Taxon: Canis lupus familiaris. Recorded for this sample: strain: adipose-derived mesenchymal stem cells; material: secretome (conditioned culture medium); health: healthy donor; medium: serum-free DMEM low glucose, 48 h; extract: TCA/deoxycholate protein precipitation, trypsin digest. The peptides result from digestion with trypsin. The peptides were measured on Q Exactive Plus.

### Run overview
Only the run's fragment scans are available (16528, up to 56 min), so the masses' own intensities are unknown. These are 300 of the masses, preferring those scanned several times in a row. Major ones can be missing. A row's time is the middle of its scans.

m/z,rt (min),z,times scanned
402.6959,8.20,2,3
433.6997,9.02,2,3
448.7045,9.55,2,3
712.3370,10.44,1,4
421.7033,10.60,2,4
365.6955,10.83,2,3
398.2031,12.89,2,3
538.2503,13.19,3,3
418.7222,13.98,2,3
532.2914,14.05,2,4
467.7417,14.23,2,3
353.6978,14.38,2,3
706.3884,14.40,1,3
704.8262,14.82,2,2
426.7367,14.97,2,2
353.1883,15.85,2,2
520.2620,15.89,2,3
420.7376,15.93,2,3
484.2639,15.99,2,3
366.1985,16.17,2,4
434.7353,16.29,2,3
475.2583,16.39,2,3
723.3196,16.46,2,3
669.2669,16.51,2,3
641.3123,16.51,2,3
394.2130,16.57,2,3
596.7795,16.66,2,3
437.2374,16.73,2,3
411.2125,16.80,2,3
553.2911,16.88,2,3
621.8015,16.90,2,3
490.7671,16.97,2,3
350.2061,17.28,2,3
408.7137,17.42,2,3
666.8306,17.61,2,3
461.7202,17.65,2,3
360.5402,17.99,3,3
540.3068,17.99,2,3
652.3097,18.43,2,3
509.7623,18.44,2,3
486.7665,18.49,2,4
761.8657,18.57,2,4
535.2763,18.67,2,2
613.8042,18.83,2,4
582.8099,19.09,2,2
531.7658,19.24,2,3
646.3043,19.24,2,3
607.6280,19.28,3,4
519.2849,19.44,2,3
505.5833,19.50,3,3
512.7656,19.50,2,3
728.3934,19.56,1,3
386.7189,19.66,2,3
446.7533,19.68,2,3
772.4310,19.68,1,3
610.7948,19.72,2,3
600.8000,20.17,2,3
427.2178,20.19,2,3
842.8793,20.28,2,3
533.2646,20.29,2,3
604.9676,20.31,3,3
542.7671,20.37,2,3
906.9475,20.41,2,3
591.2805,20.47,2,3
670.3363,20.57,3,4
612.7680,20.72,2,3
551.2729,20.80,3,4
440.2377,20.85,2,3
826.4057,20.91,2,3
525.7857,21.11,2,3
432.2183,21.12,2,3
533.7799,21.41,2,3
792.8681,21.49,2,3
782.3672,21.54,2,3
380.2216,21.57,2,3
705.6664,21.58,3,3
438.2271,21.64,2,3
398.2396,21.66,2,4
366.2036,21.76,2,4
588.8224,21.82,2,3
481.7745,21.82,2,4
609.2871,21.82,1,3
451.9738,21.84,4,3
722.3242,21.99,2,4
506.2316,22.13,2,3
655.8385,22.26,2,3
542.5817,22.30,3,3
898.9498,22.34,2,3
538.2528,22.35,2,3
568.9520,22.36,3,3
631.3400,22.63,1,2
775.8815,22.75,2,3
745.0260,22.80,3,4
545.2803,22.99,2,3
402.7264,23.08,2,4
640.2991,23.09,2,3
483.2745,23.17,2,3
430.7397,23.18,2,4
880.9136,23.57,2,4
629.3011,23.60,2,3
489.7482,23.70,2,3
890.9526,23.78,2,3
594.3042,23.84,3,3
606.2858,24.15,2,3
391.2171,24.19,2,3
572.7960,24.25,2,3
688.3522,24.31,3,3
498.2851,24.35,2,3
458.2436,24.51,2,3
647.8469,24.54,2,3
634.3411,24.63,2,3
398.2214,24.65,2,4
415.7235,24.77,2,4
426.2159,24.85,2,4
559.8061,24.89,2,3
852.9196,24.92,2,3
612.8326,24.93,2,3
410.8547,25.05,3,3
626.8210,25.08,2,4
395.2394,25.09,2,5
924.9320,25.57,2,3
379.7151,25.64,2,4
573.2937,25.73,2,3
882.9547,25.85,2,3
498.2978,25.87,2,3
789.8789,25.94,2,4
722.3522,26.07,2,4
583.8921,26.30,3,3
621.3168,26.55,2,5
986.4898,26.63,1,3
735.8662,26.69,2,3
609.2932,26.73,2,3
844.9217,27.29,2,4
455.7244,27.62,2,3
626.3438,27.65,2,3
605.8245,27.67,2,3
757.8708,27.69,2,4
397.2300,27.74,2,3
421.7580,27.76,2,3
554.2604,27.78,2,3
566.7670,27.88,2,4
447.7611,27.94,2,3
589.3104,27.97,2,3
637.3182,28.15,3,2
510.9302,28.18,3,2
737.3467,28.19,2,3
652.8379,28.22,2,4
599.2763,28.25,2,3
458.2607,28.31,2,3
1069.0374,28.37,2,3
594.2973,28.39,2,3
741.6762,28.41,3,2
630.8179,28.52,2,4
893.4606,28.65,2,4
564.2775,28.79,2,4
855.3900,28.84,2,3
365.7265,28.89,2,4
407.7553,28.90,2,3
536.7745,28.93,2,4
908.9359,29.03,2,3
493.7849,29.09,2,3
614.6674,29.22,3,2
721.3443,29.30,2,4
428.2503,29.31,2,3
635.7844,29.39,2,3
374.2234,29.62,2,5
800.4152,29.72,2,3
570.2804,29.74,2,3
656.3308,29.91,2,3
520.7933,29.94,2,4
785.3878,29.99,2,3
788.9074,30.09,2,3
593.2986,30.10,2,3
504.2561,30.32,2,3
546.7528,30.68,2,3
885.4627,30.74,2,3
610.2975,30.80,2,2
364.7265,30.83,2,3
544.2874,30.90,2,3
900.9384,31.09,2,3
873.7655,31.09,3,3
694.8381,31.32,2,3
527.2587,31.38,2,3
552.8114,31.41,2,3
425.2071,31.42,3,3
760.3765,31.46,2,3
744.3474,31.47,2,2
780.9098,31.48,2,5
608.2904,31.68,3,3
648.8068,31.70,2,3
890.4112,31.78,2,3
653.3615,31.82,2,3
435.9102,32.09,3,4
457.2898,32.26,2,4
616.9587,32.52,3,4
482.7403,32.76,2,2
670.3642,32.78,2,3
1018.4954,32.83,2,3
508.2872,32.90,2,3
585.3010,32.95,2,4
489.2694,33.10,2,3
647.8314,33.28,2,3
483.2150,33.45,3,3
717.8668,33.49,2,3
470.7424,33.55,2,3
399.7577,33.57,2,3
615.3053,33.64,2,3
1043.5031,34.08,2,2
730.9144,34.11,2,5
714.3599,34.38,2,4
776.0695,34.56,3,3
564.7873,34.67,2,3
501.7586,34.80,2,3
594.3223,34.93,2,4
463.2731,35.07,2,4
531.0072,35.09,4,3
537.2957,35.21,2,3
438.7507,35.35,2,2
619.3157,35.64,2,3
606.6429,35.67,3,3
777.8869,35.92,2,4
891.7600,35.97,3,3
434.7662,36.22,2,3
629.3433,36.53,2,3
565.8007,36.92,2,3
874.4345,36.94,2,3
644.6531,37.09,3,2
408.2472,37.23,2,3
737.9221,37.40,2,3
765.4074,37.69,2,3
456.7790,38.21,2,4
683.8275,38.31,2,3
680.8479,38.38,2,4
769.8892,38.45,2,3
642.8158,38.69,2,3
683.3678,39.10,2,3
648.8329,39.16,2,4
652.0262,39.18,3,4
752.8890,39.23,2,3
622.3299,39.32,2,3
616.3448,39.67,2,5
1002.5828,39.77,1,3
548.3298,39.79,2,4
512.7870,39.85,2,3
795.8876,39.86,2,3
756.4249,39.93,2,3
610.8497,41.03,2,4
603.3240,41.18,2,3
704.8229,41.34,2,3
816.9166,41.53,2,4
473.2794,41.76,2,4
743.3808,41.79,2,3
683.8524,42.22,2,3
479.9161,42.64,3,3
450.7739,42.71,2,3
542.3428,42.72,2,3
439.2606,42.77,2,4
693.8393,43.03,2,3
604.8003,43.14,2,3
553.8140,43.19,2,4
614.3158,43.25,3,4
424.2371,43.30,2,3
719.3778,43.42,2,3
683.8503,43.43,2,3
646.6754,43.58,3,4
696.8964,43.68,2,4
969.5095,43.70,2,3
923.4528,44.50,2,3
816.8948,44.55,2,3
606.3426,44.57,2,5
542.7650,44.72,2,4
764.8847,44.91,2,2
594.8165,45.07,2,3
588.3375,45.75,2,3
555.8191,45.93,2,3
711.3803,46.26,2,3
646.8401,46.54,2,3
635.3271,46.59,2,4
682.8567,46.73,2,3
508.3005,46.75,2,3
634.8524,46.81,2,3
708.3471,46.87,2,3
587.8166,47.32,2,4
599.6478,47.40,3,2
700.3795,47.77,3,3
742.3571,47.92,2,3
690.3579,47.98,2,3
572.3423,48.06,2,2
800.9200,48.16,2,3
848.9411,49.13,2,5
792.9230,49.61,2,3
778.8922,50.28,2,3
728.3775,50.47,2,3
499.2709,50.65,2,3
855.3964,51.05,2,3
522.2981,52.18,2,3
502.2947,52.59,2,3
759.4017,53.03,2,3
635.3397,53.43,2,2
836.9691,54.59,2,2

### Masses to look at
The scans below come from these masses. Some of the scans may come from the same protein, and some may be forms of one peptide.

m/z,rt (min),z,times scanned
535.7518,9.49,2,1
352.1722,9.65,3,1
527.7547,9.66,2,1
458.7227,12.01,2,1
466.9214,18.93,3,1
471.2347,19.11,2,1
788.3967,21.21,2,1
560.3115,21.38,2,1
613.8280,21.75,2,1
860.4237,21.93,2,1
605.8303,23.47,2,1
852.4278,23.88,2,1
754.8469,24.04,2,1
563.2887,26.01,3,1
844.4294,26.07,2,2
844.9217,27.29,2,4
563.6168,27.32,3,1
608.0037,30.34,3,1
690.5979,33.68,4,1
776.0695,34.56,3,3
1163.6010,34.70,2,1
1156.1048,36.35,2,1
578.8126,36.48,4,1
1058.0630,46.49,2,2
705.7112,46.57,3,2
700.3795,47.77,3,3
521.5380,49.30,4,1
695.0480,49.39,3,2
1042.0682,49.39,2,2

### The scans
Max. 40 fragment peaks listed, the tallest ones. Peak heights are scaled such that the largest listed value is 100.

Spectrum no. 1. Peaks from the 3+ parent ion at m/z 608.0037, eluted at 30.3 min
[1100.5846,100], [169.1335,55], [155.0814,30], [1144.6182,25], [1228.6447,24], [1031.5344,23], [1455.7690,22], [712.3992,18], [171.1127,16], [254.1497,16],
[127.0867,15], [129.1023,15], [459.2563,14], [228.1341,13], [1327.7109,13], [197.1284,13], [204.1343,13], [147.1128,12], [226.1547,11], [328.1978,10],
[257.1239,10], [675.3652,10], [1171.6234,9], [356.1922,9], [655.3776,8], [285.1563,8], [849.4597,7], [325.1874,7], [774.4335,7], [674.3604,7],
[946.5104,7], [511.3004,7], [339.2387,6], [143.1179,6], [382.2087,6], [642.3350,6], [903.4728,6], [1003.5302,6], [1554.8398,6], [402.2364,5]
Identified fragments: 1100.5846 = y12 | 169.1335 = internal-PV-CO | 155.0814 = internal-GP | 1228.6447 = y14 | 1455.7690 = y17 | 712.3992 = y8 | 171.1127 = b2 | 254.1497 = internal-GPV | 127.0867 = internal-GP-CO | 129.1023 = y1-H2O | 459.2563 = y5 | 228.1341 = internal-VGA | 1327.7109 = y15 | 197.1284 = internal-PV | 204.1343 = y2 | 147.1128 = y1 | 1171.6234 = y13 | 655.3776 = y7 | 285.1563 = internal-GAVG | 849.4597 = y9 | 325.1874 = internal-PVGA | 946.5104 = y10 | 143.1179 = a2 | 1003.5302 = y11 | 1554.8398 = y18 | 402.2364 = y4
Sequence: IGPVGAVGAPGPHGPVGPTGK
Match confidence: 0.99
Protein: Collagen alpha-2(I) chain (COL1A2, O46392)

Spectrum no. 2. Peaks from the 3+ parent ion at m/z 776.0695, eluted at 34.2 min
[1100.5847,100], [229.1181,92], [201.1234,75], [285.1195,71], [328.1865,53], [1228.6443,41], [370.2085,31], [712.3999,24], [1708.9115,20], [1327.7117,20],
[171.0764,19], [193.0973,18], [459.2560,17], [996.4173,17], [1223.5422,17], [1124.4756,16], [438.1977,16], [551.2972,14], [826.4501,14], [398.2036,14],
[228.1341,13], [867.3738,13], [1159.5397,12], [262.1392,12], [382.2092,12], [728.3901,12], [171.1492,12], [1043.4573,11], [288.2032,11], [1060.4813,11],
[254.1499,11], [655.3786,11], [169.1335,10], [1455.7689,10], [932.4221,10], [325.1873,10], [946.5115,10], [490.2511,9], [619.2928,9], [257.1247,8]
Identified fragments: 1100.5847 = y12 | 285.1195 = internal-P(ox)GN | 1228.6443 = y14 | 712.3999 = y8 | 1708.9115 = y20 | 1327.7117 = y15 | 193.0973 = a2 | 459.2560 = y5 | 826.4501 = y19^2 | 398.2036 = internal-P(ox)GNI | 228.1341 = internal-VGA | 382.2092 = internal-NIGP | 728.3901 = y17^2 | 254.1499 = internal-GPV | 655.3786 = y7 | 1455.7689 = y17 | 325.1873 = internal-PVGA | 946.5115 = y10
Sequence: GYP(ox)GNIGPVGAVGAPGPHGPVGPTGK
Match confidence: 0.35
Protein: Collagen alpha-2(I) chain (COL1A2, O46392), if the peptide is right

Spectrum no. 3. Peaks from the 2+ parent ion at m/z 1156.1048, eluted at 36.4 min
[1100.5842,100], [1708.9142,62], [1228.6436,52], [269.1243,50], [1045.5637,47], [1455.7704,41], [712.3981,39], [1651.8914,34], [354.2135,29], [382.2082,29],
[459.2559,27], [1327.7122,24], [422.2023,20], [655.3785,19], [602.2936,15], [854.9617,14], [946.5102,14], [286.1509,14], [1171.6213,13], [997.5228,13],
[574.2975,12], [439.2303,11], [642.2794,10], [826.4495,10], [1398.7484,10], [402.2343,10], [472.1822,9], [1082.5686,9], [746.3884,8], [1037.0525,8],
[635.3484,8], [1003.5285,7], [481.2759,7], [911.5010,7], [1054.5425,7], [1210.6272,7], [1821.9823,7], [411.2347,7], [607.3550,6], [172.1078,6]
Identified fragments: 1100.5842 = y12 | 1708.9142 = y20 | 1228.6436 = y14 | 269.1243 = internal-PGN | 1045.5637 = y24^2 | 1455.7704 = y17 | 712.3981 = y8 | 1651.8914 = y19 | 382.2082 = internal-PGNI | 459.2559 = y5 | 1327.7122 = y15 | 655.3785 = y7 | 602.2936 = b6 | 854.9617 = y20^2 | 946.5102 = y10 | 1171.6213 = y13 | 574.2975 = a6 | 439.2303 = internal-PGNIG | 826.4495 = y19^2 | 1398.7484 = y16 | 402.2343 = y4 | 472.1822 = b5-NH3 | 1082.5686 = b12 | 1037.0525 = y24-NH3^2 | 1003.5285 = y11 | 481.2759 = internal-PVGAVG | 911.5010 = y21^2 | 1210.6272 = b14 | 1821.9823 = y21
Sequence: GYPGNIGPVGAVGAPGPHGPVGPTGK with an M+1 precursor
Match confidence: 0.99
Protein: Collagen alpha-2(I) chain (COL1A2, O46392)

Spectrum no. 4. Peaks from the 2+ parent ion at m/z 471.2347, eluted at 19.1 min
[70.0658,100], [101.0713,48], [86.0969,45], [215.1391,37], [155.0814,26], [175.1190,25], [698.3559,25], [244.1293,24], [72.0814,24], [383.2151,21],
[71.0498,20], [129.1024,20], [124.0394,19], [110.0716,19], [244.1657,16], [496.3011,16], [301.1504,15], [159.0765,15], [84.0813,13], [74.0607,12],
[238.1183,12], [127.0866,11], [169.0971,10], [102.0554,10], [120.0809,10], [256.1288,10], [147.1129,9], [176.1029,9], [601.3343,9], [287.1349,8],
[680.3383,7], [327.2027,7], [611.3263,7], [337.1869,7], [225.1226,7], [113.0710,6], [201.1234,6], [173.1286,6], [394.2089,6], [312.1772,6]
Identified fragments: 70.0658 = P immonium | 101.0713 = Q immonium | 244.1293 = y3 | 72.0814 = V immonium | 301.1504 = y4 | 159.0765 = b2 | 74.0607 = a1 | 238.1183 = internal-PGT-H2O | 256.1288 = internal-PGT | 287.1349 = b3 | 680.3383 = b8-H2O
Sequence: TGQPGTVGPAG
Match confidence: 0.60
Protein: Collagen alpha-2(I) chain (COL1A2, O46392), if the peptide is right

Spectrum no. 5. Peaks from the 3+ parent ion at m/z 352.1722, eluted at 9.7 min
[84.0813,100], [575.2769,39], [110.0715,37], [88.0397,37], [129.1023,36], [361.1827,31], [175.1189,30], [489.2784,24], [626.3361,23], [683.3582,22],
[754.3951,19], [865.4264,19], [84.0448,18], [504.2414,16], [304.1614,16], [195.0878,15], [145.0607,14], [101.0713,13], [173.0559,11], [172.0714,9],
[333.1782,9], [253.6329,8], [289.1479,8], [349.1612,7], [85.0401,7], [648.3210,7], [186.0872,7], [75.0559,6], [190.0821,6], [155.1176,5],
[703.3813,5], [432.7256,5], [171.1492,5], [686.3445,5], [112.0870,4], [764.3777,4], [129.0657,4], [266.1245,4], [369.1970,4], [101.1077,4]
Identified fragments: 84.0813 = K-NH3 immonium | 110.0715 = H immonium | 88.0397 = a1 | 361.1827 = y3 | 175.1189 = y1 | 489.2784 = y4 | 626.3361 = y5 | 683.3582 = y6 | 754.3951 = y7 | 865.4264 = y8-NH3 | 84.0448 = E-H2O immonium | 304.1614 = y2 | 195.0878 = internal-GH | 145.0607 = a2 | 101.0713 = Q immonium | 173.0559 = b2 | 333.1782 = y6-H2O^2 | 186.0872 = internal-GQ | 432.7256 = y8-H2O^2 | 112.0870 = R-NH3 immonium | 129.0657 = internal-AG | 266.1245 = internal-AGH | 101.1077 = K immonium
Sequence: DGQAGHKGER
Match confidence: 0.99
Protein: Collagen alpha-2(I) chain (COL1A2, O46392)

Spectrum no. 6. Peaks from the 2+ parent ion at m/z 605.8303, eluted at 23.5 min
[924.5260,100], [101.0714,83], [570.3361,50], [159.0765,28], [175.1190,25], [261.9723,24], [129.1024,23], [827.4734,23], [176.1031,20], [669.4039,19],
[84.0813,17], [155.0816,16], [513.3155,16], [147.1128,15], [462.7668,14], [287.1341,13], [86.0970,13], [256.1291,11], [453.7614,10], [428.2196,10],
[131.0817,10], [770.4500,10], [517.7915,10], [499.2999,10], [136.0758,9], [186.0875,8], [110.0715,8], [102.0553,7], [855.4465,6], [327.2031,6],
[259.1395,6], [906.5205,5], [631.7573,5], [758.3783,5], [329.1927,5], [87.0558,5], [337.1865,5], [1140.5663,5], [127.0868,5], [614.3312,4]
Identified fragments: 924.5260 = y10 | 101.0714 = Q immonium | 570.3361 = y6 | 159.0765 = b2 | 175.1190 = y1 | 827.4734 = y9 | 669.4039 = y7 | 155.0816 = internal-PG | 513.3155 = y5 | 462.7668 = y10^2 | 287.1341 = b3 | 86.0970 = L/I immonium | 256.1291 = internal-PGT | 453.7614 = y10-H2O^2 | 131.0817 = a2 | 770.4500 = y8 | 517.7915 = y11-H2O^2 | 186.0875 = internal-GQ | 259.1395 = a3 | 906.5205 = y10-H2O | 127.0868 = internal-PG-CO
Sequence: TGQPGTVGPAGIR
Match confidence: 0.99
Protein: Collagen alpha-2(I) chain (COL1A2, O46392)

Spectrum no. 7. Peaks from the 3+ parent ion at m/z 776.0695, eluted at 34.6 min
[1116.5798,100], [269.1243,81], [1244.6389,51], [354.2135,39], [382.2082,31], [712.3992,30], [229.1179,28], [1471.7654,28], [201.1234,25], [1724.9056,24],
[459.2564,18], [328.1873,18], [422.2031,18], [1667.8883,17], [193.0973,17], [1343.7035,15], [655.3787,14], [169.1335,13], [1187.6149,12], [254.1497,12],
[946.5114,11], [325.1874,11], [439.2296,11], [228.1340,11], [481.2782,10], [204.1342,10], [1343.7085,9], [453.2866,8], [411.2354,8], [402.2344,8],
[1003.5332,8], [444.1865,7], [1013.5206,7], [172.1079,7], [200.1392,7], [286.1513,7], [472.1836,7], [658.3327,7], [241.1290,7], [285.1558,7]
Relative to scan 1, this peptide measures about 504.20 Da heavier. The peaks in common include that scan's y2, y4, y5, y7, y8, y10 and y11.
Identified fragments: 1116.5798 = y12 | 269.1243 = internal-PGN | 1244.6389 = y14 | 382.2082 = internal-PGNI | 712.3992 = y8 | 1471.7654 = y17 | 1724.9056 = y20 | 459.2564 = y5 | 1667.8883 = y19 | 193.0973 = a2 | 655.3787 = y7 | 1187.6149 = y13 | 254.1497 = internal-GPV | 946.5114 = y10 | 325.1874 = internal-PVGA | 439.2296 = internal-PGNIG | 228.1340 = internal-NI | 481.2782 = internal-PVGAVG | 204.1342 = y2 | 1343.7085 = y15 | 402.2344 = y4 | 1003.5332 = y11 | 200.1392 = internal-NI-CO | 472.1836 = b5-NH3 | 285.1558 = internal-GNI
Sequence: GYPGNIGPVGAVGAP(ox)GPHGPVGPTGK
Match confidence: 0.90
Protein: Collagen alpha-2(I) chain (COL1A2, O46392)

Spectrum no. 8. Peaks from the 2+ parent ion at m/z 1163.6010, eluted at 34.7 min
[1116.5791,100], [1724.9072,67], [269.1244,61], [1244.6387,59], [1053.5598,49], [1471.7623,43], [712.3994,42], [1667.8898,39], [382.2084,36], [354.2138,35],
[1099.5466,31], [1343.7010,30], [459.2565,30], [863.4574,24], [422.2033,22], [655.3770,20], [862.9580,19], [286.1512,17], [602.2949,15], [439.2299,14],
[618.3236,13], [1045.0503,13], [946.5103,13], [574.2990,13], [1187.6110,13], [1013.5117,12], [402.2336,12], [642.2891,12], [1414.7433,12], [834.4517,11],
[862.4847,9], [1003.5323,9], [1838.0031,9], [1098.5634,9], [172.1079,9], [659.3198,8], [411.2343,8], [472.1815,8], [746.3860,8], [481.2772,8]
The same neutral mass as scan 7, at another charge and at about the same time. Shared peaks include that scan's y11, y12, y13, y14, y15, y17, y19 and y20.
Identified fragments: 1116.5791 = y12 | 1724.9072 = y20 | 269.1244 = internal-PGN | 1244.6387 = y14 | 1053.5598 = y24^2 | 1471.7623 = y17 | 712.3994 = y8 | 1667.8898 = y19 | 382.2084 = internal-PGNI | 1099.5466 = y12-NH3 | 1343.7010 = y15 | 459.2565 = y5 | 863.4574 = y20^2+i | 655.3770 = y7 | 862.9580 = y20^2 | 602.2949 = b6 | 439.2299 = internal-PGNIG | 1045.0503 = y24-NH3^2 | 946.5103 = y10 | 574.2990 = a6 | 1187.6110 = y13 | 402.2336 = y4 | 642.2891 = b7-NH3 | 1414.7433 = y16 | 834.4517 = y19^2 | 1003.5323 = y11 | 1838.0031 = y21 | 1098.5634 = y12-H2O | 659.3198 = b7 | 472.1815 = b5-NH3 | 481.2772 = internal-PVGAVG
Sequence: GYPGNIGPVGAVGAP(ox)GPHGPVGPTGK
Match confidence: 0.90
Protein: Collagen alpha-2(I) chain (COL1A2, O46392)

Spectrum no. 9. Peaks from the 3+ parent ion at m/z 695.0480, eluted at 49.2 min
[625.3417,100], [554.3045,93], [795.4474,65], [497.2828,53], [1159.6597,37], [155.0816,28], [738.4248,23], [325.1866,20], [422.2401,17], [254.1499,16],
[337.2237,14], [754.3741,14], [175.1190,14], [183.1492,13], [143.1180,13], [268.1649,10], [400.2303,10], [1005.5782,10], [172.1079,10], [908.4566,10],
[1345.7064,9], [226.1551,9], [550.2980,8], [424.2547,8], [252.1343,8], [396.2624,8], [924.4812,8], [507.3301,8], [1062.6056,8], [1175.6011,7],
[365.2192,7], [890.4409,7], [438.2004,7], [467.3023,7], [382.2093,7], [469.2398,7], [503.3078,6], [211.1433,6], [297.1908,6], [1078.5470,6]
Identified fragments: 625.3417 = y7 | 554.3045 = y6 | 497.2828 = y5 | 1159.6597 = y13 | 155.0816 = internal-PG | 325.1866 = b4 | 422.2401 = internal-PGPLG | 254.1499 = internal-PGV | 175.1190 = y1 | 183.1492 = internal-LP-CO | 143.1180 = a2 | 268.1649 = b3 | 400.2303 = y4 | 1005.5782 = y11 | 1345.7064 = b16 | 424.2547 = b5 | 252.1343 = internal-PGP | 396.2624 = a5 | 924.4812 = b11 | 1062.6056 = y12 | 1175.6011 = b14 | 365.2192 = internal-PGPL | 382.2093 = internal-PGVAG | 469.2398 = internal-PGVAGS | 211.1433 = internal-LP | 297.1908 = a4 | 1078.5470 = b13
Sequence: GLPGVAGSVGEPGPLGIAGPPGAR
Match confidence: 0.98
Protein: Collagen alpha-2(I) chain (COL1A2, O46392)

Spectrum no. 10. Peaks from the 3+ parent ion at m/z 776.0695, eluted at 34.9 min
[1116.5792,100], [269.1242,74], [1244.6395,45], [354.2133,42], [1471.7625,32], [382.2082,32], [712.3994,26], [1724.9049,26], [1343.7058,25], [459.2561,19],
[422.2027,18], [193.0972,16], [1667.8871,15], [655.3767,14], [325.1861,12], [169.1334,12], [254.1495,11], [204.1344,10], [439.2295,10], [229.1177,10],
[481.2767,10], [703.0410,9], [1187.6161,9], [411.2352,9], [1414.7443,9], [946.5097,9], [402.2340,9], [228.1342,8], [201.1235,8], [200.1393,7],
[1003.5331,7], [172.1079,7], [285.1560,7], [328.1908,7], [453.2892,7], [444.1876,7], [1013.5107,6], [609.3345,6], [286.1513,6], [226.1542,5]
Same precursor as scan 7 and at about the same time. The peaks in common include scan 7's y11, y12, y13, y14, y15, y17, y19 and y20.
Identified fragments: 1116.5792 = y12 | 269.1242 = internal-PGN | 1244.6395 = y14 | 1471.7625 = y17 | 382.2082 = internal-PGNI | 712.3994 = y8 | 1724.9049 = y20 | 1343.7058 = y15 | 459.2561 = y5 | 193.0972 = a2 | 1667.8871 = y19 | 655.3767 = y7 | 325.1861 = internal-PVGA | 254.1495 = internal-GPV | 204.1344 = y2 | 439.2295 = internal-PGNIG | 481.2767 = internal-PVGAVG | 1187.6161 = y13 | 1414.7443 = y16 | 946.5097 = y10 | 402.2340 = y4 | 228.1342 = internal-NI | 200.1393 = internal-NI-CO | 1003.5331 = y11 | 285.1560 = internal-GNI | 328.1908 = y7^2
Sequence: GYPGNIGPVGAVGAP(ox)GPHGPVGPTGK
Match confidence: 0.90
Protein: Collagen alpha-2(I) chain (COL1A2, O46392)

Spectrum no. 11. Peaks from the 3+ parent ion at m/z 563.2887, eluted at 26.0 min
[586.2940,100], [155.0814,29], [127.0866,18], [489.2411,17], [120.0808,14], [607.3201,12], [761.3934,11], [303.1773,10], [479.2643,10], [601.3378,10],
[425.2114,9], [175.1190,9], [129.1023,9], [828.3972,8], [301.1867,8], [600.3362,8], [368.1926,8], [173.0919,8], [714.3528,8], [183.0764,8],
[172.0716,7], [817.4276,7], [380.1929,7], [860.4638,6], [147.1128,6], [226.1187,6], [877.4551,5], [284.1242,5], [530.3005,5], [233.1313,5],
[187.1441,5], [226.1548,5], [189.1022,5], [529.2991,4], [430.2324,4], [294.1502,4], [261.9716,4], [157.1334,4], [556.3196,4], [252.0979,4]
Identified fragments: 586.2940 = y6 | 155.0814 = b2 | 127.0866 = a2 | 489.2411 = y5 | 607.3201 = b8 | 761.3934 = b10 | 303.1773 = y3 | 479.2643 = b6 | 425.2114 = internal-PGVNG | 175.1190 = y1 | 828.3972 = y9 | 368.1926 = internal-PGVN | 714.3528 = y8 | 172.0716 = internal-NG | 380.1929 = b5 | 860.4638 = b11 | 226.1187 = internal-PGA | 284.1242 = internal-PGE
Sequence: GPPGAVGAPGVNGAPGEAGR
Match confidence: 0.99
Protein: Collagen alpha-2(I) chain (COL1A2, O46392)

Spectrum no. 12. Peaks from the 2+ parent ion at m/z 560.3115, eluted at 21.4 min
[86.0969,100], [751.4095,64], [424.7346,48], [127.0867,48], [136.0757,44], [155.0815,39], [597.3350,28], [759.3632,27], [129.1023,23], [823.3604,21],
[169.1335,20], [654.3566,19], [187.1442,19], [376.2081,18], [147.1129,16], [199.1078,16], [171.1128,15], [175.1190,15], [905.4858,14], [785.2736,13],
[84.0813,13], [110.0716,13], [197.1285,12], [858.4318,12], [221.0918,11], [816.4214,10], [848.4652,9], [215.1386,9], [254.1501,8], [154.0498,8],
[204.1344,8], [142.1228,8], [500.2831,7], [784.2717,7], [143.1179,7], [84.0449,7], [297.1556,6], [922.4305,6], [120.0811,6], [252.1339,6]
Identified fragments: 86.0969 = L/I immonium | 751.4095 = y9 | 424.7346 = y10^2 | 127.0867 = internal-GP-CO | 155.0815 = internal-GP | 597.3350 = y7 | 129.1023 = y1-H2O | 654.3566 = y8 | 187.1442 = a2 | 376.2081 = y9^2 | 147.1129 = y1 | 905.4858 = y11 | 84.0813 = K-NH3 immonium | 197.1285 = b2-H2O | 848.4652 = y10 | 215.1386 = b2 | 254.1501 = b3-H2O | 204.1344 = y2 | 500.2831 = y6 | 297.1556 = internal-PGAA | 252.1339 = internal-GPP
Sequence: ITGPPGPPGAAGK
Match confidence: 0.99
Protein: Collagen alpha-2(I) chain (COL1A2, O46392)

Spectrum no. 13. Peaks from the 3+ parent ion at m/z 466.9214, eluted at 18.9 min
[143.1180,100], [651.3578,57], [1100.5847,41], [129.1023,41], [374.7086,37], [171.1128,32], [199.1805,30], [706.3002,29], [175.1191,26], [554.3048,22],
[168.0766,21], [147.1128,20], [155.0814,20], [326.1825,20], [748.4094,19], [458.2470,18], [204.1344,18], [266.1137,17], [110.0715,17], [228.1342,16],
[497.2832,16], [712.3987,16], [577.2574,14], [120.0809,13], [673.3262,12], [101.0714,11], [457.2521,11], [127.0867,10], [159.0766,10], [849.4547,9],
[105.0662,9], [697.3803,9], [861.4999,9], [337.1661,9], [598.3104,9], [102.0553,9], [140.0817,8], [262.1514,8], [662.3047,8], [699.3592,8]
Against scan 1, the neutral mass is about 423.25 Da lighter. Shared peaks include that scan's y1, y2, y8, y9 and y12.
Identified fragments: 143.1180 = a2 | 1100.5847 = y12 | 129.1023 = y1-H2O | 171.1128 = b2 | 147.1128 = y1 | 204.1344 = y2 | 110.0715 = H immonium | 228.1342 = b3 | 712.3987 = y8 | 849.4547 = y9 | 598.3104 = b14^2
Sequence: AVGAPGPHGPVGPTGK
Match confidence: 0.90
Protein: Collagen alpha-2(I) chain (COL1A2, O46392)

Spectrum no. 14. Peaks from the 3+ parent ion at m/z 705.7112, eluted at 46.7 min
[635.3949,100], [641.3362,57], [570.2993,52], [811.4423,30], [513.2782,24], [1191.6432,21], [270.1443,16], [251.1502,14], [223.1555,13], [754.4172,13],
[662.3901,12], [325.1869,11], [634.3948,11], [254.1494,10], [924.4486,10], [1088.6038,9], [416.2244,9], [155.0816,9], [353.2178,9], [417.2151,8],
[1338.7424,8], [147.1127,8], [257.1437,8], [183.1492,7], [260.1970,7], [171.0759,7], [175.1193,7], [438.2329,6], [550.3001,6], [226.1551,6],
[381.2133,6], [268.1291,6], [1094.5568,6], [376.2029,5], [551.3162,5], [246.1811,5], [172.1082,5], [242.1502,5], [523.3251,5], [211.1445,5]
Identified fragments: 641.3362 = y7 | 570.2993 = y6 | 811.4423 = y9 | 513.2782 = y5 | 1191.6432 = y13 | 754.4172 = y8 | 325.1869 = b4 | 254.1494 = internal-PGV | 416.2244 = y4 | 155.0816 = internal-PG | 257.1437 = y5^2 | 183.1492 = internal-LP-CO | 171.0759 = internal-P(ox)G | 175.1193 = y1 | 438.2329 = internal-P(ox)GPLG | 381.2133 = internal-P(ox)GPL | 268.1291 = internal-P(ox)GP | 1094.5568 = b13 | 551.3162 = internal-P(ox)GPLGI | 242.1502 = internal-GIA | 211.1445 = internal-LP
Sequence: GLPGVAGSVGEP(ox)GPLGIAGPP(ox)GAR
Match confidence: 0.35
Protein: Collagen alpha-2(I) chain (COL1A2, O46392), if the peptide is right

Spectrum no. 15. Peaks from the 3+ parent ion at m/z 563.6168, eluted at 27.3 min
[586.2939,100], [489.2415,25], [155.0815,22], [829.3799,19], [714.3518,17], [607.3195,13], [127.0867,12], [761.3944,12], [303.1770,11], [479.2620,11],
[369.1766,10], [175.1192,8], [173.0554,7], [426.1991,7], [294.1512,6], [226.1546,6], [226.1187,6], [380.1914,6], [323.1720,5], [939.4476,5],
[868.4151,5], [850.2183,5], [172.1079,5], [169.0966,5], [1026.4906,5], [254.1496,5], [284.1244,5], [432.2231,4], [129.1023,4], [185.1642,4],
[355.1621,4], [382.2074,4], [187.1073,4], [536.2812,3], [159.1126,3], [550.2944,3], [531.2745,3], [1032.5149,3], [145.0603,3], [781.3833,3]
Compared with scan 11, the neutral mass is about 0.98 Da heavier. Recurring here: that scan's b6, b8, b10, y1, y3, y5, y6 and y8. Moved by the same mass: that scan's y9 to 829.3799.
Identified fragments: 586.2939 = y6 | 489.2415 = y5 | 155.0815 = b2 | 829.3799 = y9 | 714.3518 = y8 | 607.3195 = b8 | 127.0867 = a2 | 761.3944 = b10 | 303.1770 = y3 | 479.2620 = b6 | 369.1766 = internal-PGVN(deam) | 175.1192 = y1 | 173.0554 = internal-N(deam)G | 426.1991 = internal-PGVN(deam)G | 226.1187 = internal-PGA | 380.1914 = b5 | 323.1720 = internal-PPGA | 169.0966 = internal-AP | 254.1496 = internal-PGV | 284.1244 = internal-PGE | 432.2231 = y4 | 355.1621 = internal-APGE | 382.2074 = internal-PGAVG | 536.2812 = b7 | 1032.5149 = b13 | 145.0603 = internal-N(deam)G-CO
Sequence: GPPGAVGAPGVN(deam)GAPGEAGR
Match confidence: 0.99
Protein: Collagen alpha-2(I) chain (COL1A2, O46392)

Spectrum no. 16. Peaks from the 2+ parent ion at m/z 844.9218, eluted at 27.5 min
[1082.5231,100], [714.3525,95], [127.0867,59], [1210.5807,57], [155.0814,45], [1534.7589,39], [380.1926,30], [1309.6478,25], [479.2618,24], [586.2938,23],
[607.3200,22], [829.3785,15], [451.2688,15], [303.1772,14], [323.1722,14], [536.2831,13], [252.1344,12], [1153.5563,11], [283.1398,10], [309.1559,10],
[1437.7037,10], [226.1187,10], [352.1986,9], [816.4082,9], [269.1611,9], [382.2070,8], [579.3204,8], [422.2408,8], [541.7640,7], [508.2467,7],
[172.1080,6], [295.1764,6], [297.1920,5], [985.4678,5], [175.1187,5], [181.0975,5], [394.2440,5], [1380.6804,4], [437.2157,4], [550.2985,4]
Same neutral mass as scan 15, in a different charge state and at about the same time. The peaks in common include that scan's b6, b7, b8, y1, y3, y6, y8 and y9.
Identified fragments: 1082.5231 = y12 | 714.3525 = y8 | 127.0867 = a2 | 1210.5807 = y14 | 155.0814 = b2 | 1534.7589 = y18 | 380.1926 = b5 | 1309.6478 = y15 | 479.2618 = b6 | 586.2938 = y6 | 607.3200 = b8 | 829.3785 = y9 | 451.2688 = a6 | 303.1772 = y3 | 323.1722 = internal-PPGA | 536.2831 = b7 | 252.1344 = b3 | 1153.5563 = y13 | 283.1398 = internal-GAPG | 309.1559 = b4 | 1437.7037 = y17 | 226.1187 = internal-PGA | 352.1986 = a5 | 816.4082 = y19^2 | 382.2070 = internal-PGAVG | 579.3204 = a8 | 422.2408 = internal-PPGAV | 541.7640 = y12^2 | 985.4678 = y11 | 175.1187 = y1 | 1380.6804 = y16
Sequence: GPPGAVGAPGVN(deam)GAPGEAGR
Match confidence: 0.99
Protein: Collagen alpha-2(I) chain (COL1A2, O46392)

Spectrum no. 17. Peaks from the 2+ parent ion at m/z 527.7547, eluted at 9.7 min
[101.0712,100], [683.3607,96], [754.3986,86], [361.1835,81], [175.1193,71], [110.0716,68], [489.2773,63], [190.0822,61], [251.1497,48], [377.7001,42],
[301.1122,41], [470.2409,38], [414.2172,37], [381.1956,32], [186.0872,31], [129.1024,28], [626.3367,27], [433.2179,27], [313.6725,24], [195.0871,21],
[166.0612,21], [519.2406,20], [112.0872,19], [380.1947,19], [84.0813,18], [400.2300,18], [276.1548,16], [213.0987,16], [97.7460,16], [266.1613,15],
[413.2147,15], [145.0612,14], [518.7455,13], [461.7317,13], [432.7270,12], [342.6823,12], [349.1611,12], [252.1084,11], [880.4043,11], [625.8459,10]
The same neutral mass as scan 5, in a different charge state and at about the same time. Recurring here: scan 5's y1, y3, y4, y5, y6 and y7.
Identified fragments: 101.0712 = Q immonium | 683.3607 = y6 | 754.3986 = y7 | 361.1835 = y3 | 175.1193 = y1 | 110.0716 = H immonium | 489.2773 = y4 | 377.7001 = y7^2 | 301.1122 = b3 | 470.2409 = y9^2 | 186.0872 = internal-GQ | 626.3367 = y5 | 433.2179 = y8-NH3^2 | 313.6725 = y5^2 | 195.0871 = internal-GH | 519.2406 = parent-NH3^2 | 112.0872 = R-NH3 immonium | 84.0813 = K-NH3 immonium | 266.1613 = internal-HK | 145.0612 = a2 | 518.7455 = parent-H2O^2 | 461.7317 = y9-NH3^2 | 432.7270 = y8-H2O^2 | 880.4043 = b9
Sequence: DGQAGHKGER
Match confidence: 0.99
Protein: Collagen alpha-2(I) chain (COL1A2, O46392)

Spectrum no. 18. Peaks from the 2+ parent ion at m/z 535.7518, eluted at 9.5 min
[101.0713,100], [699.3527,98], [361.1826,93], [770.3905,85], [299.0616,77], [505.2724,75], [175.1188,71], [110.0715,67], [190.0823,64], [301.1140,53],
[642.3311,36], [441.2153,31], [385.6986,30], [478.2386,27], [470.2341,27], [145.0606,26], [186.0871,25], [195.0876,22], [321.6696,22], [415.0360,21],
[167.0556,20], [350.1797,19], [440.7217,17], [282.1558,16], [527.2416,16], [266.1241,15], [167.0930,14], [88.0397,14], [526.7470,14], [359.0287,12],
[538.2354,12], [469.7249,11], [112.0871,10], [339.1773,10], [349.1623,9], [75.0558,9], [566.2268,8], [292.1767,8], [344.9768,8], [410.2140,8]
Identified fragments: none made
Sequence: unknown

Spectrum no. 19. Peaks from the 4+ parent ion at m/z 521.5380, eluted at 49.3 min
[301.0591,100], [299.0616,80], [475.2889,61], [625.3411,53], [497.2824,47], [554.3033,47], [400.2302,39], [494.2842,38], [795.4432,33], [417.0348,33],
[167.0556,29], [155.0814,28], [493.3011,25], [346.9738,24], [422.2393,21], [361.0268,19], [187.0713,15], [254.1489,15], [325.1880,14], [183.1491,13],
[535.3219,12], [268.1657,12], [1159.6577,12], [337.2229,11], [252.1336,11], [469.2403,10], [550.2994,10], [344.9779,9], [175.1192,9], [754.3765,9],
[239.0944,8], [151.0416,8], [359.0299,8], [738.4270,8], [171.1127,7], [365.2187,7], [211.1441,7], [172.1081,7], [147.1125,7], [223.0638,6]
Same neutral mass as scan 9, at another charge and at about the same time. Recurring here: scan 9's b3, b4, y1, y4, y5, y6, y7 and y13.
Identified fragments: 625.3411 = y7 | 497.2824 = y5 | 554.3033 = y6 | 400.2302 = y4 | 795.4432 = b10 | 422.2393 = internal-PGPLG | 254.1489 = internal-PGV | 325.1880 = b4 | 535.3219 = internal-PGPLGI | 268.1657 = b3 | 1159.6577 = y13 | 252.1336 = internal-PGP | 469.2403 = internal-PGVAGS | 175.1192 = y1 | 171.1127 = b2 | 365.2187 = internal-PGPL
Sequence: GLPGVAGSVGEPGPLGIAGPPGAR
Match confidence: 0.90
Protein: Collagen alpha-2(I) chain (COL1A2, O46392)

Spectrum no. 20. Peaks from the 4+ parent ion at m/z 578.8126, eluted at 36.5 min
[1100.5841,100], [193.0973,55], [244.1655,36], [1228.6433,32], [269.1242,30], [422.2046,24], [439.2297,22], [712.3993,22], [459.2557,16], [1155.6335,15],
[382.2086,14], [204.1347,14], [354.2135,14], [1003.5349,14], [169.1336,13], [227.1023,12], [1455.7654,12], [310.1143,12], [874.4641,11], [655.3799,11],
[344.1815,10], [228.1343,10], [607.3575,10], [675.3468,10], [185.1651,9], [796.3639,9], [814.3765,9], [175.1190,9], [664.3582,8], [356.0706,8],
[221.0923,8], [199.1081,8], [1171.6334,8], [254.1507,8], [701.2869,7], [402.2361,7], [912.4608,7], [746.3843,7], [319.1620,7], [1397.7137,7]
Identified fragments: 1100.5841 = y12 | 193.0973 = a2 | 1228.6433 = y14 | 269.1242 = internal-PGN | 439.2297 = internal-PGNIG | 712.3993 = y8 | 459.2557 = y5 | 382.2086 = internal-PGNI | 204.1347 = y2 | 1003.5349 = y11 | 1455.7654 = y17 | 655.3799 = y7 | 228.1343 = internal-NI | 664.3582 = y15^2 | 221.0923 = b2 | 199.1081 = internal-PT | 1171.6334 = y13 | 254.1507 = internal-GPV | 402.2361 = y4 | 912.4608 = b10
Sequence: GYPGNIGPVGAVGAPGPHGPVGPTGK with an M+2 precursor
Match confidence: 0.90
Protein: Collagen alpha-2(I) chain (COL1A2, O46392)

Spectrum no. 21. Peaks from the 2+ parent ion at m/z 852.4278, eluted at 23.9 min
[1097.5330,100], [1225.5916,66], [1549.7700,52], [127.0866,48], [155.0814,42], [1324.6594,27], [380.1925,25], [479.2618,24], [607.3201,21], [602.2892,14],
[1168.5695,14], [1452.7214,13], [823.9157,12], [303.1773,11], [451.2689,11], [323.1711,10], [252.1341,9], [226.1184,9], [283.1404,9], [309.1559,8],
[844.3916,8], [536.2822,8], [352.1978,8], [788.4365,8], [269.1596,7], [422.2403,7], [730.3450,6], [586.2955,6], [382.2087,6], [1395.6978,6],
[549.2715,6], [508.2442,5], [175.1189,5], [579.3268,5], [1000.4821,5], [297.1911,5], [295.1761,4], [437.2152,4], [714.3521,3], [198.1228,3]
Against scan 11, the neutral mass is about 16.00 Da heavier. The peaks in common include scan 11's b2, b5, b6, b8, y1 and y3. Shifted by that mass: that scan's y6 to 602.2892, y8 to 730.3450, y9 to 844.3916.
Identified fragments: 1097.5330 = y12 | 1225.5916 = y14 | 1549.7700 = y18 | 127.0866 = a2 | 155.0814 = b2 | 1324.6594 = y15 | 380.1925 = b5 | 479.2618 = b6 | 607.3201 = b8 | 602.2892 = y6 | 1168.5695 = y13 | 1452.7214 = y17 | 823.9157 = y19^2 | 303.1773 = y3 | 451.2689 = a6 | 323.1711 = internal-PPGA | 252.1341 = b3 | 226.1184 = internal-PGA | 283.1404 = internal-GAPG | 309.1559 = b4 | 844.3916 = y9 | 536.2822 = b7 | 352.1978 = a5 | 422.2403 = internal-PPGAV | 730.3450 = y8 | 382.2087 = internal-PGAVG | 1395.6978 = y16 | 549.2715 = y12^2 | 175.1189 = y1 | 579.3268 = a8 | 1000.4821 = y11
Sequence: GPPGAVGAPGVNGAP(ox)GEAGR
Match confidence: 0.70
Protein: Collagen alpha-2(I) chain (COL1A2, O46392), if the peptide is right

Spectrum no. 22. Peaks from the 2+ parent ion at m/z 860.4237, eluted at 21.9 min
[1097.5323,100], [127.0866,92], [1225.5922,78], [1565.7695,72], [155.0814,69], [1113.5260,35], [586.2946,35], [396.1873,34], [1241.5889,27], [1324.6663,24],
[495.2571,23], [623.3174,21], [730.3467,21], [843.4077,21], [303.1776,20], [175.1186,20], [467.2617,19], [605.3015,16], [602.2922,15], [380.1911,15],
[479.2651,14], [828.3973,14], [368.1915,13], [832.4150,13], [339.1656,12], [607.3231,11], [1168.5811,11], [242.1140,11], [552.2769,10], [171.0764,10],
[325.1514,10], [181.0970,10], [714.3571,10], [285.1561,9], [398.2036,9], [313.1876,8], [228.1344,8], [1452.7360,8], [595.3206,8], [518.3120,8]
Compared with scan 11, the neutral mass is about 31.99 Da heavier. Shared peaks include scan 11's b2, y1, y3, y6, y8 and y9.
Identified fragments: 1097.5323 = y12 | 127.0866 = a2 | 1225.5922 = y14 | 1565.7695 = y18 | 155.0814 = b2 | 586.2946 = y6 | 396.1873 = b5 | 1324.6663 = y15 | 495.2571 = b6 | 623.3174 = b8 | 303.1776 = y3 | 175.1186 = y1 | 467.2617 = a6 | 605.3015 = b8-H2O | 828.3973 = y9 | 368.1915 = a5 | 339.1656 = internal-PP(ox)GA | 1168.5811 = y13 | 242.1140 = internal-P(ox)GA | 552.2769 = b7 | 171.0764 = internal-P(ox)G | 325.1514 = b4 | 714.3571 = y8 | 285.1561 = internal-GAVG | 398.2036 = internal-P(ox)GAVG | 228.1344 = internal-GAV | 1452.7360 = y17 | 595.3206 = a8
Sequence: GPP(ox)GAVGAP(ox)GVNGAPGEAGR
Match confidence: 0.75
Protein: Collagen alpha-2(I) chain (COL1A2, O46392), if the peptide is right

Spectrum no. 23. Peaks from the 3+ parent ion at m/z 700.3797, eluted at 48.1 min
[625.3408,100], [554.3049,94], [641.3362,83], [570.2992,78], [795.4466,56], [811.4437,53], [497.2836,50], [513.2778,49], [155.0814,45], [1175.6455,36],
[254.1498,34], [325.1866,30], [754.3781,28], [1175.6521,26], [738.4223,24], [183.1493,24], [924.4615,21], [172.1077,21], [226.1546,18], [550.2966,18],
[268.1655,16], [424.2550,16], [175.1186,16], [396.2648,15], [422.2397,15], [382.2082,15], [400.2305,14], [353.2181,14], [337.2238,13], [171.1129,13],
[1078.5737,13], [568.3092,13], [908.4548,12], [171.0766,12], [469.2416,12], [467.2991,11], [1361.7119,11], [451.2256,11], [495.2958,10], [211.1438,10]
Against scan 19, this peptide measures about 15.99 Da heavier. Shared peaks include scan 19's b2, b3, b4, y1, y4, y5, y6 and y7. Moved by the same mass: scan 19's y13 to 1175.6521.
Identified fragments: 625.3408 = y7 | 554.3049 = y6 | 497.2836 = y5 | 155.0814 = internal-PG | 254.1498 = internal-PGV | 325.1866 = b4 | 1175.6521 = y13 | 738.4223 = b9 | 183.1493 = internal-LP-CO | 268.1655 = b3 | 424.2550 = b5 | 175.1186 = y1 | 382.2082 = internal-PGVAG | 400.2305 = y4 | 171.1129 = b2 | 171.0766 = internal-P(ox)G | 469.2416 = internal-PGVAGS | 467.2991 = a6 | 1361.7119 = b16 | 495.2958 = b6 | 211.1438 = internal-LP
Sequence: GLPGVAGSVGEP(ox)GPLGIAGPPGAR
Match confidence: 0.70
Protein: Collagen alpha-2(I) chain (COL1A2, O46392), if the peptide is right

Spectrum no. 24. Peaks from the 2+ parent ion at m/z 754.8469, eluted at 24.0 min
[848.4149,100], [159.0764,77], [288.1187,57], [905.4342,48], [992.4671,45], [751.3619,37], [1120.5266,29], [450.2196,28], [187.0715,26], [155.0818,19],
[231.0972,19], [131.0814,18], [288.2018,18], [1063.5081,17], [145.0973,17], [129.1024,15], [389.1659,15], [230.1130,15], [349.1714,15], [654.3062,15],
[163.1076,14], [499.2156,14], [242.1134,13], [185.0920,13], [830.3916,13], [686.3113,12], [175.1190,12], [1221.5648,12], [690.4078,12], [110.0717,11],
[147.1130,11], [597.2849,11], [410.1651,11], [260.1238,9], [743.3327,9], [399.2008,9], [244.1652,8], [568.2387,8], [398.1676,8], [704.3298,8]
Identified fragments: none made
Sequence: no reliable match

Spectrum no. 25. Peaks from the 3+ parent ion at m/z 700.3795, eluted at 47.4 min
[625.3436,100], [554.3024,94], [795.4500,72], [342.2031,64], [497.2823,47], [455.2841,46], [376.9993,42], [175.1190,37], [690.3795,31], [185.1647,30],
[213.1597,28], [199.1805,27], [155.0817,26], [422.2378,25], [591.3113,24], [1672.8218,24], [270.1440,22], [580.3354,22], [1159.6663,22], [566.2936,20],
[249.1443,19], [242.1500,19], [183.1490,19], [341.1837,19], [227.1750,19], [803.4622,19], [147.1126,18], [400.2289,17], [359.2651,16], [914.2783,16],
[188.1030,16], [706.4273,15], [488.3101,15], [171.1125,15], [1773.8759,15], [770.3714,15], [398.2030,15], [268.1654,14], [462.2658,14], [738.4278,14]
Identified fragments: 625.3436 = y7 | 554.3024 = y6 | 795.4500 = y9 | 497.2823 = y5 | 175.1190 = y1 | 155.0817 = internal-PG | 422.2378 = b5-H2O | 270.1440 = internal-P(ox)GV | 580.3354 = y13^2 | 1159.6663 = y13 | 249.1443 = y5^2 | 242.1500 = internal-GIA | 341.1837 = b4 | 400.2289 = y4 | 171.1125 = b2 | 398.2030 = internal-P(ox)GVAG | 268.1654 = internal-GPL | 738.4278 = y8
Sequence: GLP(ox)GVAGSVGEPGPLGIAGPPGAR
Match confidence: 0.35
Protein: Collagen alpha-2(I) chain (COL1A2, O46392), if the peptide is right

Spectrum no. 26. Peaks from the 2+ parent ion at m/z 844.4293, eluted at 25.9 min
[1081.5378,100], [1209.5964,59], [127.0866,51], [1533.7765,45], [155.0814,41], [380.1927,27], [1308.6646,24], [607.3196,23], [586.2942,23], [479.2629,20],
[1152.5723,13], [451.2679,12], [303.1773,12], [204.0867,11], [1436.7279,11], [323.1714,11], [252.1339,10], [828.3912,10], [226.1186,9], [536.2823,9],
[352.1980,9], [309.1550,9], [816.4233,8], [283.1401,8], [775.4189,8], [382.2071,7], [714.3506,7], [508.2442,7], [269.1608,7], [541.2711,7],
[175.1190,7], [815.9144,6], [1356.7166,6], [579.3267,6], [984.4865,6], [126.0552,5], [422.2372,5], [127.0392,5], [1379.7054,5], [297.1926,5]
Same neutral mass as scan 11, in a different charge state and at about the same time. Recurring here: that scan's b5, b6, b8, y1, y3, y6, y8 and y9.
Identified fragments: 1081.5378 = y12 | 1209.5964 = y14 | 127.0866 = a2 | 1533.7765 = y18 | 155.0814 = b2 | 380.1927 = b5 | 1308.6646 = y15 | 607.3196 = b8 | 586.2942 = y6 | 479.2629 = b6 | 1152.5723 = y13 | 451.2679 = a6 | 303.1773 = y3 | 1436.7279 = y17 | 323.1714 = internal-PPGA | 252.1339 = b3 | 828.3912 = y9 | 226.1186 = internal-PGA | 536.2823 = b7 | 352.1980 = a5 | 309.1550 = b4 | 816.4233 = y19^2+i | 283.1401 = internal-GAPG | 382.2071 = internal-PGAVG | 714.3506 = y8 | 541.2711 = y12^2 | 175.1190 = y1 | 815.9144 = y19^2 | 579.3267 = a8 | 984.4865 = y11 | 422.2372 = internal-PPGAV | 1379.7054 = y16
Sequence: GPPGAVGAPGVNGAPGEAGR
Match confidence: 0.99
Protein: Collagen alpha-2(I) chain (COL1A2, O46392)

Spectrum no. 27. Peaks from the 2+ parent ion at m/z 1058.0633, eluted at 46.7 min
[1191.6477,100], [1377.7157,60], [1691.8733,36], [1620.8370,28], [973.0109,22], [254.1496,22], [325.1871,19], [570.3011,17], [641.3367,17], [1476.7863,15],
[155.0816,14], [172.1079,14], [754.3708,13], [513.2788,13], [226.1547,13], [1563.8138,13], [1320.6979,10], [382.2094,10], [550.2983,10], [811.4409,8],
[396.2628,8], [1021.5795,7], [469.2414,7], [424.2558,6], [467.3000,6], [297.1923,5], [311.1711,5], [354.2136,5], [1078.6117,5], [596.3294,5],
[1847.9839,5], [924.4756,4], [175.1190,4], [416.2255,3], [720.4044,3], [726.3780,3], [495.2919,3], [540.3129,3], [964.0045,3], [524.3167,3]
Compared with scan 19, the neutral mass is about 31.99 Da heavier. The peaks in common include that scan's b4 and y1. Shifted by that mass: that scan's y13 to 1191.6477.
Identified fragments: 1191.6477 = y13 | 1377.7157 = y15 | 1691.8733 = y19 | 1620.8370 = y18 | 973.0109 = y22^2 | 254.1496 = internal-PGV | 325.1871 = b4 | 570.3011 = y6 | 641.3367 = y7 | 1476.7863 = y16 | 155.0816 = internal-PG | 513.2788 = y5 | 1563.8138 = y17 | 1320.6979 = y14 | 382.2094 = internal-PGVAG | 811.4409 = y9 | 396.2628 = a5 | 1021.5795 = y11 | 469.2414 = internal-PGVAGS | 424.2558 = b5 | 467.3000 = a6 | 297.1923 = a4 | 596.3294 = y13^2 | 924.4756 = b11 | 175.1190 = y1 | 416.2255 = y4 | 720.4044 = b9-H2O | 495.2919 = b6 | 964.0045 = y22-H2O^2
Sequence: GLPGVAGSVGEP(ox)GPLGIAGPP(ox)GAR
Match confidence: 0.75
Protein: Collagen alpha-2(I) chain (COL1A2, O46392), if the peptide is right

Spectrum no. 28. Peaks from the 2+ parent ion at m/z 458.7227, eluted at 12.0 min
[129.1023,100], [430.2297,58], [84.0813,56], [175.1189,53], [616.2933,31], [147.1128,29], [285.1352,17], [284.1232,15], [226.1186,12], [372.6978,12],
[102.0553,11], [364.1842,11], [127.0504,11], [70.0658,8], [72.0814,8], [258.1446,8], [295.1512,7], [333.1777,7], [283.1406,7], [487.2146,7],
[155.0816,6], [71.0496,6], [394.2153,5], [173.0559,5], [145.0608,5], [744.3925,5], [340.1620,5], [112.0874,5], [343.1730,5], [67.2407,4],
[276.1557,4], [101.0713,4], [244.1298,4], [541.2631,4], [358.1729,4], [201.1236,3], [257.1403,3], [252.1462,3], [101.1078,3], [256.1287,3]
Identified fragments: 129.1023 = y1-H2O | 430.2297 = y4 | 84.0813 = K-NH3 immonium | 616.2933 = y6 | 147.1128 = y1 | 284.1232 = b3-NH3 | 372.6978 = y7^2 | 102.0553 = E immonium | 364.1842 = y7-NH3^2 | 70.0658 = P immonium | 258.1446 = y2-H2O | 333.1777 = y3 | 283.1406 = b3-H2O | 487.2146 = b5 | 155.0816 = internal-PG | 173.0559 = b2 | 145.0608 = a2 | 744.3925 = y7 | 340.1620 = b4-H2O | 276.1557 = y2 | 244.1298 = internal-DK | 541.2631 = y5-H2O | 358.1729 = b4 | 101.1078 = K immonium
Sequence: GDKGEPGEK
Match confidence: 0.99
Protein: Collagen alpha-2(I) chain (COL1A2, O46392)

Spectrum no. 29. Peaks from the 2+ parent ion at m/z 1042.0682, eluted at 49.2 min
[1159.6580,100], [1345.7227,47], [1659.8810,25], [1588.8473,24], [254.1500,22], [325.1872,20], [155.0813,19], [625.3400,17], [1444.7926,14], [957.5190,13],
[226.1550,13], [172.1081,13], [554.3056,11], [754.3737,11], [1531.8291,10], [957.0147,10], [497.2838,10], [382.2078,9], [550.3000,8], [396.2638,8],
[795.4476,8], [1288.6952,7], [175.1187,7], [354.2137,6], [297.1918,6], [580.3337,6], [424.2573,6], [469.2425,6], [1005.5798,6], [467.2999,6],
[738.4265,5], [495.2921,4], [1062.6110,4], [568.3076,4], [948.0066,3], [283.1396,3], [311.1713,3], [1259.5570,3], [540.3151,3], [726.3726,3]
Same neutral mass as scan 9, in a different charge state and at about the same time. The peaks in common include that scan's b16, y1, y5, y6, y7, y11, y12 and y13.
Identified fragments: 1159.6580 = y13 | 1345.7227 = b16 | 1659.8810 = y19 | 1588.8473 = y18 | 254.1500 = internal-PGV | 325.1872 = b4 | 155.0813 = internal-PG | 625.3400 = y7 | 1444.7926 = y16 | 957.5190 = y22^2+i | 554.3056 = y6 | 1531.8291 = y17 | 957.0147 = y22^2 | 497.2838 = y5 | 382.2078 = internal-PGVAG | 396.2638 = a5 | 795.4476 = b10 | 1288.6952 = b15 | 175.1187 = y1 | 297.1918 = a4 | 580.3337 = y13^2 | 424.2573 = b5 | 469.2425 = internal-PGVAGS | 1005.5798 = y11 | 467.2999 = a6 | 738.4265 = b9 | 495.2921 = b6 | 1062.6110 = y12 | 948.0066 = y22-H2O^2
Sequence: GLPGVAGSVGEPGPLGIAGPPGAR
Match confidence: 0.99
Protein: Collagen alpha-2(I) chain (COL1A2, O46392)

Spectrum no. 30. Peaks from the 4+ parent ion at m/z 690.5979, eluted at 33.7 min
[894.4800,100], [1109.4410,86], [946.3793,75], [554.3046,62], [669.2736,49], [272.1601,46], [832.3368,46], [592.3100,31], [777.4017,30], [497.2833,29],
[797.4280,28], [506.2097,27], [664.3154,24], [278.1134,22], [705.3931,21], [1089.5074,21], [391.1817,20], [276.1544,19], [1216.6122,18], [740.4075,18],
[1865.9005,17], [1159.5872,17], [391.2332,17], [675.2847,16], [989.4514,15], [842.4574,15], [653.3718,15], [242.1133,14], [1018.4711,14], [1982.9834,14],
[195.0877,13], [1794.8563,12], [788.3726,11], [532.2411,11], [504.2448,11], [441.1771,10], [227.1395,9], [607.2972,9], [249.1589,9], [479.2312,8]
Identified fragments: 894.4800 = y10 | 554.3046 = y6 | 777.4017 = b8 | 497.2833 = y5 | 797.4280 = y9 | 664.3154 = b7 | 740.4075 = y8 | 1865.9005 = b20 | 653.3718 = y7 | 242.1133 = internal-PGS | 1982.9834 = y22 | 195.0877 = b2 | 1794.8563 = b19 | 607.2972 = b6 | 479.2312 = b5
Sequence: GHNGLQGLPGLAGQHGDQGAPGSVGPAGPR
Match confidence: 0.90
Protein: Collagen alpha-2(I) chain (COL1A2, O46392)

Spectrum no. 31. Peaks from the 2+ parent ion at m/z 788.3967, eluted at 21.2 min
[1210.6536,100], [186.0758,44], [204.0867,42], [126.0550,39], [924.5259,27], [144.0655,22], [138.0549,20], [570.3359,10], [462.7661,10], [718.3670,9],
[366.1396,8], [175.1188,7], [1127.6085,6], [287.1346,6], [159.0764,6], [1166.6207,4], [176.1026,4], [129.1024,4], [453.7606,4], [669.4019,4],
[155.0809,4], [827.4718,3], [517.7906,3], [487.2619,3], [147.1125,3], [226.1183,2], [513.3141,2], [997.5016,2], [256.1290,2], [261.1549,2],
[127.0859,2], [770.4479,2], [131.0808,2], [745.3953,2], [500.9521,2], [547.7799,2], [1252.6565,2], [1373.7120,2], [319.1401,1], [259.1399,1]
Identified fragments: 1210.6536 = Y0 | 186.0758 = HexNAc-H2O oxonium | 204.0867 = HexNAc oxonium | 924.5259 = y10 | 144.0655 = HexNAc fragment oxonium | 138.0549 = HexNAc fragment oxonium | 570.3359 = y6 | 462.7661 = y10^2 | 366.1396 = HexHexNAc oxonium | 175.1188 = y1 | 287.1346 = b3 | 159.0764 = b2 | 453.7606 = y10-H2O^2 | 669.4019 = y7 | 155.0809 = internal-PG | 827.4718 = y9 | 517.7906 = y11-H2O^2 | 226.1183 = internal-QP | 513.3141 = y5 | 256.1290 = internal-PGT | 127.0859 = internal-PG-CO | 770.4479 = y8 | 131.0808 = a2 | 259.1399 = a3
Sequence: TGQPGTVGPAGIR and O-linked sugar of composition HexNAc1Hex1 (+365.132 Da), position not fixed by the fragments
Match confidence: 0.90
Protein: Collagen alpha-2(I) chain (COL1A2, O46392)

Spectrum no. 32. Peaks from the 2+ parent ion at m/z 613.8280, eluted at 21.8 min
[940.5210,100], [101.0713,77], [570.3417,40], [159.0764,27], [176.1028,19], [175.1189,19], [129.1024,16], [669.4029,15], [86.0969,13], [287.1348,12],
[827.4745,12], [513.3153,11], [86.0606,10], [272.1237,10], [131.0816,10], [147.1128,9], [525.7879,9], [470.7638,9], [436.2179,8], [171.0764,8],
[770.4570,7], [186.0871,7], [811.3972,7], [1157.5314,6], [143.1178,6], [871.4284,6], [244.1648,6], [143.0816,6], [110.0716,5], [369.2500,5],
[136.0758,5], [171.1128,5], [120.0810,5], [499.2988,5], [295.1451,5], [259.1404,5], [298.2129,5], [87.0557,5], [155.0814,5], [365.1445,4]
Against scan 6, the neutral mass is about 16.00 Da heavier. The peaks in common include scan 6's b2, b3, y1, y5, y6, y7, y8 and y9. Shifted by that mass, divided by the ion's charge: that scan's y10 to 940.5210, y10^2 to 470.7638.
Identified fragments: 940.5210 = y10 | 101.0713 = Q immonium | 570.3417 = y6 | 159.0764 = b2 | 175.1189 = y1 | 669.4029 = y7 | 86.0969 = L/I immonium | 287.1348 = b3 | 827.4745 = y9 | 513.3153 = y5 | 272.1237 = internal-P(ox)GT | 131.0816 = a2 | 525.7879 = y11-H2O^2 | 470.7638 = y10^2 | 171.0764 = internal-P(ox)G | 770.4570 = y8 | 186.0871 = internal-GQ | 811.3972 = b9 | 143.1178 = internal-GI-CO | 143.0816 = internal-P(ox)G-CO | 171.1128 = internal-GI | 259.1404 = a3 | 155.0814 = internal-GP
Sequence: TGQP(ox)GTVGPAGIR
Match confidence: 0.90
Protein: Collagen alpha-2(I) chain (COL1A2, O46392)

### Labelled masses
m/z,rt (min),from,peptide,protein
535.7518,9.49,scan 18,unknown,-
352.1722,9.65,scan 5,DGQAGHKGER,COL1A2
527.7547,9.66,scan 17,DGQAGHKGER,COL1A2
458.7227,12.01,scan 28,GDKGEPGEK,COL1A2
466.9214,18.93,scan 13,AVGAPGPHGPVGPTGK,COL1A2
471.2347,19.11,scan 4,TGQPGTVGPAG (uncertain),"COL1A2, if the peptide is right"
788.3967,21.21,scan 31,"TGQPGTVGPAGIR, carrying O-linked sugar of composition HexNAc1Hex1 (+365.132 Da) at an undetermined site",COL1A2
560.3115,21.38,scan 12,ITGPPGPPGAAGK,COL1A2
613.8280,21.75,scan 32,TGQP(ox)GTVGPAGIR,COL1A2
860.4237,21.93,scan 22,GPP(ox)GAVGAP(ox)GVNGAPGEAGR (uncertain),"COL1A2, if the peptide is right"
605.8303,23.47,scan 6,TGQPGTVGPAGIR,COL1A2
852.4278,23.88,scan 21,GPPGAVGAPGVNGAP(ox)GEAGR (uncertain),"COL1A2, if the peptide is right"
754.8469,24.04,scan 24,unknown,-
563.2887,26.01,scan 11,GPPGAVGAPGVNGAPGEAGR,COL1A2
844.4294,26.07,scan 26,GPPGAVGAPGVNGAPGEAGR,COL1A2
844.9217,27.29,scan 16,GPPGAVGAPGVN(deam)GAPGEAGR,COL1A2
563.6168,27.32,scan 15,GPPGAVGAPGVN(deam)GAPGEAGR,COL1A2
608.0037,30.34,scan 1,IGPVGAVGAPGPHGPVGPTGK,COL1A2
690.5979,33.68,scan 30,GHNGLQGLPGLAGQHGDQGAPGSVGPAGPR,COL1A2
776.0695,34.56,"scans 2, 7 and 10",GYPGNIGPVGAVGAP(ox)GPHGPVGPTGK,COL1A2
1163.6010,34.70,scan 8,GYPGNIGPVGAVGAP(ox)GPHGPVGPTGK,COL1A2
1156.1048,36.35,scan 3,GYPGNIGPVGAVGAPGPHGPVGPTGK with an M+1 precursor,COL1A2
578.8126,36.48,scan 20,GYPGNIGPVGAVGAPGPHGPVGPTGK with an M+2 precursor,COL1A2
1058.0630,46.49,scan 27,GLPGVAGSVGEP(ox)GPLGIAGPP(ox)GAR (uncertain),"COL1A2, if the peptide is right"
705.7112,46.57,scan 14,GLPGVAGSVGEP(ox)GPLGIAGPP(ox)GAR (only a guess),"COL1A2, if the peptide is right"
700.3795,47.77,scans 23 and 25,GLPGVAGSVGEP(ox)GPLGIAGPPGAR (uncertain),"COL1A2, if the peptide is right"
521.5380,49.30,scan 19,GLPGVAGSVGEPGPLGIAGPPGAR,COL1A2
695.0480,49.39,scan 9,GLPGVAGSVGEPGPLGIAGPPGAR,COL1A2
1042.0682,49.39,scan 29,GLPGVAGSVGEPGPLGIAGPPGAR,COL1A2

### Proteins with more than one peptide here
- Scans 1, 3, 5, 6, 7, 8, 9, 10, 11, 12, 13, 15, 16, 17, 19, 20, 26, 28, 29, 30, 31 and 32: 10 peptides of Collagen alpha-2(I) chain (COL1A2, O46392). These scans cover residues 803-815, 883-926, 939-974, 1006-1014, 1024-1053 and 1068-1080 of its 1366 residues. Scans 2, 4, 14, 21, 22, 23, 25 and 27 may belong here too.